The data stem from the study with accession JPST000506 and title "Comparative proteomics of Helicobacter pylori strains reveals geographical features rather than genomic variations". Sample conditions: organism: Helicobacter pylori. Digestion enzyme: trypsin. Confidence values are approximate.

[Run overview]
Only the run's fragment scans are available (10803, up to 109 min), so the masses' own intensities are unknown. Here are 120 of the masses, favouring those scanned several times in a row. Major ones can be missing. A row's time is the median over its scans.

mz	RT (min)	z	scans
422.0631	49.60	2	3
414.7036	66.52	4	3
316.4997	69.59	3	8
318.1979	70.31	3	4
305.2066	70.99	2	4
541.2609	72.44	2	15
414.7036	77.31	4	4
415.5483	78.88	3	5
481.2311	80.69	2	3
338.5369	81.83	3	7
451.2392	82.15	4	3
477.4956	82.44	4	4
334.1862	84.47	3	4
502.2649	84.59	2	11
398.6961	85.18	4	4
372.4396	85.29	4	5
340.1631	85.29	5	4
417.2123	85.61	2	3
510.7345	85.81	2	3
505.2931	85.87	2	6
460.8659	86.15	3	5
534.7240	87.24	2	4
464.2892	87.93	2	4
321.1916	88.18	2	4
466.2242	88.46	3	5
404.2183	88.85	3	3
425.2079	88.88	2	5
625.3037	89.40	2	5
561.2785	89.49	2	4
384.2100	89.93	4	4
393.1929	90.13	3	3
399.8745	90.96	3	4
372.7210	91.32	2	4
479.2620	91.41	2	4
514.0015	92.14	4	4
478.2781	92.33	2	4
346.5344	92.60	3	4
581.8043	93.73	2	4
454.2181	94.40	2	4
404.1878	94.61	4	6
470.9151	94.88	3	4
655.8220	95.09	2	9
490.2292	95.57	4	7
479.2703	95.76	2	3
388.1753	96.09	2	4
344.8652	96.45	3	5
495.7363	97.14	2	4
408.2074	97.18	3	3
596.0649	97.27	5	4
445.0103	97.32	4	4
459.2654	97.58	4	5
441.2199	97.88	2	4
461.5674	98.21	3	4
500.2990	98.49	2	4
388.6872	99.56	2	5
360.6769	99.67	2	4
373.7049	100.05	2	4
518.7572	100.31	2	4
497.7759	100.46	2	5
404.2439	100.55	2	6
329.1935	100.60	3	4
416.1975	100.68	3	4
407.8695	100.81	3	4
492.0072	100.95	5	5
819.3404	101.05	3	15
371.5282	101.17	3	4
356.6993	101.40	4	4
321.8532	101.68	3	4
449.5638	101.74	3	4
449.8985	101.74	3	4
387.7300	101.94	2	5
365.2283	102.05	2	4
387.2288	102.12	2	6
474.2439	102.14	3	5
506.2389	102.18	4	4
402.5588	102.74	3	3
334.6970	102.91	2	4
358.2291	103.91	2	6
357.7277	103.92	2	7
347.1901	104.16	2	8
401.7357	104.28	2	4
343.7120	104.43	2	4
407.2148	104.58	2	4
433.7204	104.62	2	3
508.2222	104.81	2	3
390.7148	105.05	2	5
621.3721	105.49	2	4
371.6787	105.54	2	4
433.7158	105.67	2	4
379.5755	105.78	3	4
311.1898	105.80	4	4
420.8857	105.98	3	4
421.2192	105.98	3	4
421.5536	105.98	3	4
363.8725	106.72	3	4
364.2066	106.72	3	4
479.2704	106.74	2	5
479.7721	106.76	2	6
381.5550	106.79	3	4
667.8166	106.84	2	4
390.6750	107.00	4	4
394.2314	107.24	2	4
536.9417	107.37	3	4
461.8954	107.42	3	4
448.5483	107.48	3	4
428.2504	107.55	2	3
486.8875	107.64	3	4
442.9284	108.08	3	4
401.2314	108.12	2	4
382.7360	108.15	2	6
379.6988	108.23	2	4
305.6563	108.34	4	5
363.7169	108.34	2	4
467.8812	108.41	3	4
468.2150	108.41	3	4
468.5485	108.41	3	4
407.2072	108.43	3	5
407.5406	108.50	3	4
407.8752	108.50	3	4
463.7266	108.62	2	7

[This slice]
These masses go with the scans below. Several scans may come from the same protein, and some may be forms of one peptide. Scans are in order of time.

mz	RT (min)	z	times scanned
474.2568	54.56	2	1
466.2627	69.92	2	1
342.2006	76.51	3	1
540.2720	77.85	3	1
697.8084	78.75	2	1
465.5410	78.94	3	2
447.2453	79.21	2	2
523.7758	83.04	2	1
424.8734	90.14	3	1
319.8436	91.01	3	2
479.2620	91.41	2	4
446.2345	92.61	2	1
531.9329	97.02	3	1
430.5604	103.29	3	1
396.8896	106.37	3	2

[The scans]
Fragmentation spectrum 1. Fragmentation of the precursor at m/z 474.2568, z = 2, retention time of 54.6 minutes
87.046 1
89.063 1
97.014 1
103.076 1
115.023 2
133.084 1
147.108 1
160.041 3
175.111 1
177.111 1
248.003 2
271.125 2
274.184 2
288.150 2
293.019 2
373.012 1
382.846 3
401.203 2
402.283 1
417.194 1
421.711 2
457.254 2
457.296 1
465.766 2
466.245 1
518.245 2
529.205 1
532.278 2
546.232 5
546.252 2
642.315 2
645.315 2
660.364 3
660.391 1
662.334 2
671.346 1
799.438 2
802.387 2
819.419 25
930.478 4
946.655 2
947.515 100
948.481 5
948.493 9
Best match: MREEVRK
How sure: 90%
Competing matches: none
From: DUF1104 domain-containing protein (HG562_03345, A0A377RZQ2)
Assigned peaks:
- 271.125: b2-NH3
- 288.150: b2
- 401.203: b6++
- 402.283: y3
- 417.194: b3
- 529.205: b4-NH3
- 546.232: b4
- 645.315: b5
- 660.364: y5
- 799.438: y6-NH3
- 947.515: prec

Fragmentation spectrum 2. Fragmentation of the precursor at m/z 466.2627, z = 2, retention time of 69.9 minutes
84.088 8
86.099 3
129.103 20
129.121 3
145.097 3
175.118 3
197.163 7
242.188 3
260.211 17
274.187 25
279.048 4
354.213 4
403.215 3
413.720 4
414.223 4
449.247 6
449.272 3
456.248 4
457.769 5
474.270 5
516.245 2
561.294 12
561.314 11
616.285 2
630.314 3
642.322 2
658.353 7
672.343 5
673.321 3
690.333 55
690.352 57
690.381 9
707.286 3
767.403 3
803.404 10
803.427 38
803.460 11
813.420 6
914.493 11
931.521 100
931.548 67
Best match: KIESAEVR
How sure: 99%
Competing matches: none
From: Probable ATP-binding protein YbiT (B0X41_02660, A0AB36KGP9)
Assigned peaks:
- 86.099: imm(L/I)
- 175.118: y1
- 242.188: b2
- 274.187: y2
- 456.248: y4-H2O
- 474.270: y4
- 561.294: y5
- 658.353: b6
- 672.343: y6-H2O
- 673.321: y6-NH3
- 690.333: y6
- 803.427: y7
- 931.521: prec

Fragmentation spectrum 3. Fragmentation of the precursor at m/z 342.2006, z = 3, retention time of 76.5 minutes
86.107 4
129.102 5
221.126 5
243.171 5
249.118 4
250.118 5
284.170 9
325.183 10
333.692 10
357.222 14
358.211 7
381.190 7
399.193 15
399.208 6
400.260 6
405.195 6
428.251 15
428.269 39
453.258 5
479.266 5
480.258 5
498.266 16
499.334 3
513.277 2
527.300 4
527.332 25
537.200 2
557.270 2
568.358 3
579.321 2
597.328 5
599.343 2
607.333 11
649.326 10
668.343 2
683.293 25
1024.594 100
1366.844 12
Best match: RSLAVVN(+0.98)HK
How sure: 98%
Competing matches: none
From: Fumarate hydratase class II (fumC, Q9ZJQ9)
Assigned peaks:
- 129.102: y1-H2O
- 284.170: y2
- 357.222: b3
- 399.193: y3
- 428.269: b4
- 498.266: y4
- 499.334: a5
- 527.332: b5
- 597.328: y5

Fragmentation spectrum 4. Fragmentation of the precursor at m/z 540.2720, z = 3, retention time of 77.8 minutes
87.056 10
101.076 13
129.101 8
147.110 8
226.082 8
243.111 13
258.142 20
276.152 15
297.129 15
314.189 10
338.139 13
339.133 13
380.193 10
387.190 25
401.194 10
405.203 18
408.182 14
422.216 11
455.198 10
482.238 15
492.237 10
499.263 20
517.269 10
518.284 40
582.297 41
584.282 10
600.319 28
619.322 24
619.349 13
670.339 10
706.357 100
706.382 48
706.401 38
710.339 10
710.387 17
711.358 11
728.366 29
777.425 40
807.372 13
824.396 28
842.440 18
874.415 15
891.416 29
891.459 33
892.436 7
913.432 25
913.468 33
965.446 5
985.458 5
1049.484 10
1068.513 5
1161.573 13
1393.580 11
Best match: KANQGTQNASTLEEK
How sure: 75%
Competing matches: another sequence or form - 25%
Assigned peaks:
- 87.056: imm(N)
- 129.101: y1-H2O
- 147.110: y1
- 258.142: y2-H2O
- 276.152: y2
- 380.193: y7-H2O++
- 387.190: y3-H2O
- 405.203: y3
- 482.238: b5-NH3
- 492.237: b10-NH3++
- 499.263: b5
- 518.284: y4
- 582.297: b6-H2O
- 600.319: b6
- 619.322: y5
- 706.357: y6
- 710.339: y13++
- 728.366: b7
- 824.396: b8-H2O
- 874.415: y8-NH3
- 891.459: y8
- 913.432: b9

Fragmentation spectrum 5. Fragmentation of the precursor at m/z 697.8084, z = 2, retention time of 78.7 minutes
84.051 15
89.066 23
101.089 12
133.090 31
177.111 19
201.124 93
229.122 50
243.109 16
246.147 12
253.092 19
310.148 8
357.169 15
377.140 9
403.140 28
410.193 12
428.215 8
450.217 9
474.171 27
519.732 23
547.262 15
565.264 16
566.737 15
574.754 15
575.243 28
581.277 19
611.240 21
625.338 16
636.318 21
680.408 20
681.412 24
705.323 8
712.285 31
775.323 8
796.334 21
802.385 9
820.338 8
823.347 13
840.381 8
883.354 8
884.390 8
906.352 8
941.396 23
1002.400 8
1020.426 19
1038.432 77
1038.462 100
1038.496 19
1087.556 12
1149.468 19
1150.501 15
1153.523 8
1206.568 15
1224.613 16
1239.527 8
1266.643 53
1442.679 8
Best match: DIQPTQTHAC(+57.02)SH
How sure: 99%
Competing matches: none
From: Iron-sulfur cluster carrier protein (mrp, O24999)
Assigned peaks:
- 201.124: a2
- 229.122: b2
- 243.109: y2
- 403.140: y3
- 428.215: internal PTQT
- 474.171: y4
- 519.732: y9++
- 574.754: y10-H2O++
- 575.243: y10-NH3++
- 611.240: y5
- 712.285: y6
- 941.396: y8
- 1020.426: y9-H2O
- 1038.432: y9
- 1149.468: y10-NH3
- 1239.527: b11

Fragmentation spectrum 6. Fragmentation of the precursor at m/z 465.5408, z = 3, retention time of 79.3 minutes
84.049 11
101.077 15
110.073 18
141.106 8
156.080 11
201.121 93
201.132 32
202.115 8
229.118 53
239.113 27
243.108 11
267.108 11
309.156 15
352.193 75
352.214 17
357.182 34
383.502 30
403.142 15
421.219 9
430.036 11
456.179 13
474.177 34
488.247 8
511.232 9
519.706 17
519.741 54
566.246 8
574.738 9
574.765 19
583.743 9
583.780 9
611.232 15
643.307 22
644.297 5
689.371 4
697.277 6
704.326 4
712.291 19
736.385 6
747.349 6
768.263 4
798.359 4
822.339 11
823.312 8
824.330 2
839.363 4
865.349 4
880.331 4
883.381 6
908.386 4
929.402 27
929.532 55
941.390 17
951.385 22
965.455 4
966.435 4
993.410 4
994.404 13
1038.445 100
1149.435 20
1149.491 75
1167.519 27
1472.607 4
Same neutral mass as scan 5, at another charge. Recurring here: that scan's b2, y2, y3, y4, y5, y6, y8 and y9.
Best match: DIQPTQTHAC(+57.02)SH
How sure: 99%
Competing matches: none
From: Iron-sulfur cluster carrier protein (mrp, O24999)
Assigned peaks:
- 110.073: imm(H)
- 201.121: a2
- 229.118: b2
- 239.113: internal TH
- 243.108: y2
- 357.182: b3
- 403.142: y3
- 474.177: y4
- 574.738: y10-H2O++
- 583.743: y10++
- 611.232: y5
- 712.291: y6
- 822.339: y7-H2O
- 823.312: y7-NH3
- 941.390: y8
- 1038.445: y9
- 1149.491: y10-NH3

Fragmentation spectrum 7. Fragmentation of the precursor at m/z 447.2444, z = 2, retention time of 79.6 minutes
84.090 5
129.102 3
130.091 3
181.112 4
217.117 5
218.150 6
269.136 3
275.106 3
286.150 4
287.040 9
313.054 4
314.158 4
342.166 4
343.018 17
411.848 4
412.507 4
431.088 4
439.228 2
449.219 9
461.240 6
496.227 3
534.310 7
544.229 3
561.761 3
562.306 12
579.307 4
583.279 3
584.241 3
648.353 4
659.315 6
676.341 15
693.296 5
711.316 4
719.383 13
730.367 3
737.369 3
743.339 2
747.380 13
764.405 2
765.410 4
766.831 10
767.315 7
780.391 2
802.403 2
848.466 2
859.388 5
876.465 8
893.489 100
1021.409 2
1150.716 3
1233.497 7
Best match: REYLNAK
How sure: 85%
Competing matches: another sequence or form - 15%
From: GDP-L-fucose synthase (fcl, A0AB73RJW8)
Assigned peaks:
- 129.102: y1-H2O
- 218.150: y2
- 286.150: b2
- 449.219: b3
- 562.306: b4
- 659.315: b5-NH3
- 676.341: b5
- 719.383: y6-H2O
- 737.369: y6
- 747.380: b6
- 893.489: prec

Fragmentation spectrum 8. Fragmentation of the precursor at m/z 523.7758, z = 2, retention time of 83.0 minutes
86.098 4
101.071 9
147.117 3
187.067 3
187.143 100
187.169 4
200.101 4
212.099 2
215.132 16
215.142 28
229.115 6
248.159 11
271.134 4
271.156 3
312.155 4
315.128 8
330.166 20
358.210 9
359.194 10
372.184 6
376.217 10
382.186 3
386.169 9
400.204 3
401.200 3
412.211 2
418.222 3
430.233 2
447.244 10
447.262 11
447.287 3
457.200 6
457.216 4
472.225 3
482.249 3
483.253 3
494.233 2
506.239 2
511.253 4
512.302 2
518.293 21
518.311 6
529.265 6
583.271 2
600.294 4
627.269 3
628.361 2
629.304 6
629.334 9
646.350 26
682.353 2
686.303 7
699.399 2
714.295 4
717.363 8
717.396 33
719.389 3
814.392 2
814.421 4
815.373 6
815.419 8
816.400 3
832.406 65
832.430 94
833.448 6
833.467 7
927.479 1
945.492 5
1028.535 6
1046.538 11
Best match: TLDAQAAQTK
How sure: 99%
Competing matches: none
From: Sec-independent protein translocase protein TatA (tatA, A0A7Z6UXD3)
Assigned peaks:
- 86.098: imm(L/I)
- 101.071: imm(Q)
- 187.143: a2
- 200.101: internal AQ
- 215.142: b2
- 248.159: y2
- 312.155: b3-H2O
- 315.128: internal DAQ
- 330.166: b3
- 358.210: y3-H2O
- 359.194: y7++
- 372.184: internal AAQT
- 376.217: y3
- 401.200: b4
- 430.233: y4-NH3
- 447.262: y4
- 511.253: b5-H2O
- 518.293: y5
- 529.265: b5
- 583.271: b6-NH3
- 600.294: b6
- 629.334: y6-NH3
- 646.350: y6
- 717.396: y7
- 814.392: y8-H2O
- 832.406: y8
- 927.479: y9-H2O
- 945.492: y9
- 1046.538: prec

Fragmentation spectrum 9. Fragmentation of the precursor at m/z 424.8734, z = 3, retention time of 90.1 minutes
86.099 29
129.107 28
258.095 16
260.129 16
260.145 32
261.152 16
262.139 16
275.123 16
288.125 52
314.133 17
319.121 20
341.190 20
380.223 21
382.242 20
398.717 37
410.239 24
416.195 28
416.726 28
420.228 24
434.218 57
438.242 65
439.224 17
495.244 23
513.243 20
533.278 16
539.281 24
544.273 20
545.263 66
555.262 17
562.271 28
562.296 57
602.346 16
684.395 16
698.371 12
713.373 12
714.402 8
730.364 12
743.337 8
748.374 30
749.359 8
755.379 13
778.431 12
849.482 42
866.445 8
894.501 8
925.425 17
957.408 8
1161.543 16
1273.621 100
Best match: none found

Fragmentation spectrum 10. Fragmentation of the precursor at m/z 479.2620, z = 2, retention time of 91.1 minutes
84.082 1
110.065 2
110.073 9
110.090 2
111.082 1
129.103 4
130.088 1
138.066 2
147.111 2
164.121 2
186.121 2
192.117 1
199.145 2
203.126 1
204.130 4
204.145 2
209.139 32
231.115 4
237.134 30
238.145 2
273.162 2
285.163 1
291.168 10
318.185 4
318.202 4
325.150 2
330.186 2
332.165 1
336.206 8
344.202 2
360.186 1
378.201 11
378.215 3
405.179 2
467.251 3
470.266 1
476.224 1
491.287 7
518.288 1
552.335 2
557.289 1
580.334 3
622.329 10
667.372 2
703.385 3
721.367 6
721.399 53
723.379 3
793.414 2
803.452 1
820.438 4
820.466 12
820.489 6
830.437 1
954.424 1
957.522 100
Best match: HVVMISSGK
How sure: 99%
Competing matches: none
From: Iron-sulfur cluster carrier protein (mrp, O24999)
Assigned peaks:
- 84.082: imm(K-NH3)
- 110.073: imm(H)
- 129.103: y1-H2O
- 130.088: y1-NH3
- 147.111: y1
- 199.145: internal VV
- 204.130: y2
- 209.139: a2
- 237.134: b2
- 273.162: y3-H2O
- 291.168: y3
- 330.186: internal VVM
- 332.165: internal MIS
- 336.206: b3
- 344.202: internal VMI
- 360.186: y4-H2O
- 378.201: y4
- 467.251: b4
- 470.266: prec-H2O++
- 491.287: y5
- 552.335: a5
- 580.334: b5
- 622.329: y6
- 667.372: b6
- 703.385: y7-H2O
- 721.399: y7
- 793.414: b8-H2O
- 803.452: y8-NH3
- 820.466: y8
- 957.522: prec

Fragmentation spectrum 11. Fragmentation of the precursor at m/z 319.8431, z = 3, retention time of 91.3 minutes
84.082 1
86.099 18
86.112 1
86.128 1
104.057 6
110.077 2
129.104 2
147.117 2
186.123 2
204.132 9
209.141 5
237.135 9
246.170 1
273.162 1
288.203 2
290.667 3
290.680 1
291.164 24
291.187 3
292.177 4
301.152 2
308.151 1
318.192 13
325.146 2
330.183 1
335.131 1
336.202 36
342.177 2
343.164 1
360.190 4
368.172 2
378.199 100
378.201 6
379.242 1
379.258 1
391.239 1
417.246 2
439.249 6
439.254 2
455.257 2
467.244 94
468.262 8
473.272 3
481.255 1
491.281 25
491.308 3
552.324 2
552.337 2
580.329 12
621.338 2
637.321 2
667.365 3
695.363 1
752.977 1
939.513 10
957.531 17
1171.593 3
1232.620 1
Same neutral mass as scan 10, in a different charge state and at about the same time. Shared peaks include that scan's b3, b4, b5, b6, y2, y3, y4 and y5.
Best match: HVVMISSGK
How sure: 99%
Competing matches: none
From: Iron-sulfur cluster carrier protein (mrp, O24999)
Assigned peaks:
- 129.104: y1-H2O
- 186.123: y2-H2O
- 204.132: y2
- 209.141: a2
- 237.135: b2
- 290.667: b5++
- 291.164: y3
- 318.192: b3-H2O
- 330.183: internal VVM
- 336.202: b3
- 360.190: y4-H2O
- 378.199: y4
- 439.249: a4
- 467.244: b4
- 473.272: y5-H2O
- 491.281: y5
- 580.329: b5
- 667.365: b6

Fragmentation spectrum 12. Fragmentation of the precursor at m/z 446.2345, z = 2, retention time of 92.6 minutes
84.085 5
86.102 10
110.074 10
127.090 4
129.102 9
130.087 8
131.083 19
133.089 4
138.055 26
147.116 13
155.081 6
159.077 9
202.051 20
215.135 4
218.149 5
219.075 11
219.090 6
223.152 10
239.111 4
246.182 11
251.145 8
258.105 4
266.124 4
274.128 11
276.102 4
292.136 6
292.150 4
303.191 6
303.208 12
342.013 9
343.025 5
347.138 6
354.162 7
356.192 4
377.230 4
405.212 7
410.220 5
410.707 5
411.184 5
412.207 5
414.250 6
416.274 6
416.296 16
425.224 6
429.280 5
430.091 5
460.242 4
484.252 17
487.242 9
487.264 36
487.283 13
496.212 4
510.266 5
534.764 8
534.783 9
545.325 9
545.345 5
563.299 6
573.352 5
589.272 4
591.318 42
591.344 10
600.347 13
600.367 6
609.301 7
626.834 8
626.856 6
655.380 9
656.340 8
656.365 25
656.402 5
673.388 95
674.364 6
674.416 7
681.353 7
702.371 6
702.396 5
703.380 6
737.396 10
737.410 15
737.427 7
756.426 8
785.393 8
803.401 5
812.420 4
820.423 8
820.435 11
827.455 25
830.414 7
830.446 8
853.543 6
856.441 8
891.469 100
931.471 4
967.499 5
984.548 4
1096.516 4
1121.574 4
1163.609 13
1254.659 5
Best match: AM(+15.99)QEIGVK
How sure: 98%
Competing matches: none
From: a variant or close relative of Iron-sulfur cluster carrier protein (mrp, O24999)
Assigned peaks:
- 129.102: y1-H2O
- 130.087: y1-NH3
- 155.081: b2-CH4SO
- 246.182: y2
- 303.208: y3
- 347.138: b3
- 410.707: y7++
- 545.325: y5
- 589.272: b5
- 655.380: y6-H2O
- 656.365: y6-NH3
- 673.388: y6
- 681.353: b7-CH4SO
- 756.426: y7-CH4SO
- 803.401: y7-NH3
- 820.423: y7

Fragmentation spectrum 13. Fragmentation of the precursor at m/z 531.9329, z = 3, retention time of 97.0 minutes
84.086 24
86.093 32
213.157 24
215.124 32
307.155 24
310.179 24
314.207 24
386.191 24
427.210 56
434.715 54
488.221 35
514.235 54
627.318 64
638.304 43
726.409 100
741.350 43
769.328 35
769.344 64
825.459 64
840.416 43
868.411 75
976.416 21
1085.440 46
Best match: (+57.02)-RHEGTMVVISHDR
How sure: 40%
Competing matches: RH(+57.02)EGTMVVISHDR - 25%; RHE(+57.02)GTMVVISHDR - 5%; another sequence or form - 30%
These differ only in where the modification sits.
From: Probable ATP-binding protein YbiT (B0X41_02660, A0AB36KGP9), if the peptide is right
Assigned peaks for the leading candidate:
- 427.210: y3
- 434.715: b7++
- 514.235: y4
- 627.318: y5
- 638.304: b5
- 741.350: a6
- 769.344: b6
- 825.459: y7
- 840.416: a7
- 868.411: b7

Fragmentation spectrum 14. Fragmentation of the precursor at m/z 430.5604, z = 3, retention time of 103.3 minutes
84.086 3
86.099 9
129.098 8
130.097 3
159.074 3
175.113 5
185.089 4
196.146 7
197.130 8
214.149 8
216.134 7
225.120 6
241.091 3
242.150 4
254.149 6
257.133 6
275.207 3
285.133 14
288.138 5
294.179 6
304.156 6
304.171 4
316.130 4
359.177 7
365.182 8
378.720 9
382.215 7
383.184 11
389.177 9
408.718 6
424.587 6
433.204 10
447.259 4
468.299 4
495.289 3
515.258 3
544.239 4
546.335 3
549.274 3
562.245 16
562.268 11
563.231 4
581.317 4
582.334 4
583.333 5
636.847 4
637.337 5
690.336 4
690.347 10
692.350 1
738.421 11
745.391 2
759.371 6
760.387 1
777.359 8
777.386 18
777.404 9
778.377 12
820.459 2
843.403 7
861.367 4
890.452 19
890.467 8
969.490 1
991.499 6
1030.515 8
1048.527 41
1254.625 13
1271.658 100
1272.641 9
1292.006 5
Best match: QLGTISKEEER
How sure: 99%
Competing matches: none
From: Glutamine--fructose-6-phosphate aminotransferase [isomerizing] (glmS, Q9ZJ94)
Assigned peaks:
- 86.099: imm(L/I)
- 225.120: b2-NH3
- 242.150: b2
- 304.156: y2
- 382.215: b4-H2O
- 433.204: y3
- 495.289: b5-H2O
- 544.239: y4-H2O
- 549.274: b10-H2O++
- 562.245: y4
- 581.317: y10++
- 582.334: b6-H2O
- 690.347: y5
- 759.371: y6-H2O
- 777.386: y6
- 890.452: y7
- 969.490: b9-NH3
- 991.499: y8
- 1030.515: y9-H2O
- 1048.527: y9

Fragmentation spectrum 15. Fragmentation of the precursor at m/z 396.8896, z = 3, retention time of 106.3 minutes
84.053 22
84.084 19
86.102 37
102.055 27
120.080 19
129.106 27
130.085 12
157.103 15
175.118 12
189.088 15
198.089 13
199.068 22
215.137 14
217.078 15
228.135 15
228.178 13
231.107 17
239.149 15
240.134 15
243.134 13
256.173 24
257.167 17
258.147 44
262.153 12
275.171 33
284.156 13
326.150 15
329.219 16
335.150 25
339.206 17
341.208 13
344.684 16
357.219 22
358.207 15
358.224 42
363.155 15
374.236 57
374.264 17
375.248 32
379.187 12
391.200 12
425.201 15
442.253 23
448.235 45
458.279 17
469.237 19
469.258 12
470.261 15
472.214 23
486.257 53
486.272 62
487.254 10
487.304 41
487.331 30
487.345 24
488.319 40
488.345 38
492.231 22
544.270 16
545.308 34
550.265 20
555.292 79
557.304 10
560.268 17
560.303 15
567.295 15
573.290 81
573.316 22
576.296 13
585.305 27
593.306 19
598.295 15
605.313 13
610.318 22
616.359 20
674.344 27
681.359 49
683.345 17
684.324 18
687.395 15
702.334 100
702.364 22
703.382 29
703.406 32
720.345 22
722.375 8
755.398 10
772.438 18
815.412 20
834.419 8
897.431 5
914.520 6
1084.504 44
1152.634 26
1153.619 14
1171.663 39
Best match: RVTESELVQK
How sure: 99%
Competing matches: none
From: CDP-diacylglycerol pyrophosphatase (cdh, Q48248)
Assigned peaks:
- 102.055: imm(E)
- 120.080: b2-NH3++
- 130.085: y1-NH3
- 228.178: a2
- 239.149: b2-NH3
- 256.173: b2
- 258.147: y2-NH3
- 275.171: y2
- 339.206: b3-H2O
- 357.219: b3
- 374.236: y3
- 469.237: b4-NH3
- 486.272: b4
- 487.331: y4
- 555.292: b5-H2O
- 573.290: b5
- 616.359: y5
- 674.344: a6
- 684.324: b6-H2O
- 702.334: b6
- 703.406: y6
- 815.412: b7

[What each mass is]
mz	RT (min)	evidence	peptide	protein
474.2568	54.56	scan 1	MREEVRK	DUF1104 domain-containing protein (A0A377RZQ2)
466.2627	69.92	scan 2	KIESAEVR	Probable ATP-binding protein YbiT (A0AB36KGP9)
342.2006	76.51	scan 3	RSLAVVN(+0.98)HK	fumC
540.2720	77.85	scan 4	KANQGTQNASTLEEK (uncertain)	-
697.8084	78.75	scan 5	DIQPTQTHAC(+57.02)SH	mrp
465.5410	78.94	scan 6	DIQPTQTHAC(+57.02)SH	mrp
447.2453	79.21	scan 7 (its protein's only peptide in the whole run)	REYLNAK	fcl (rests on one peptide)
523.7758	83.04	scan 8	TLDAQAAQTK	tatA
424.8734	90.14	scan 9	unknown	-
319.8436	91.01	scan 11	HVVMISSGK	mrp
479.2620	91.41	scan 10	HVVMISSGK	mrp
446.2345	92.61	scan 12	AM(+15.99)QEIGVK	a variant or close relative of mrp
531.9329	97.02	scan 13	(+57.02)-RHEGTMVVISHDR (only a guess)	Probable ATP-binding protein YbiT (A0AB36KGP9), if the peptide is right
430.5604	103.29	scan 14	QLGTISKEEER	glmS
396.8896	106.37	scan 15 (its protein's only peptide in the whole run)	RVTESELVQK	cdh (rests on one peptide)

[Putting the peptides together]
- Scans 5, 6, 10, 11 and 12: 3 peptides of Iron-sulfur cluster carrier protein (mrp, O24999) or of its close relatives.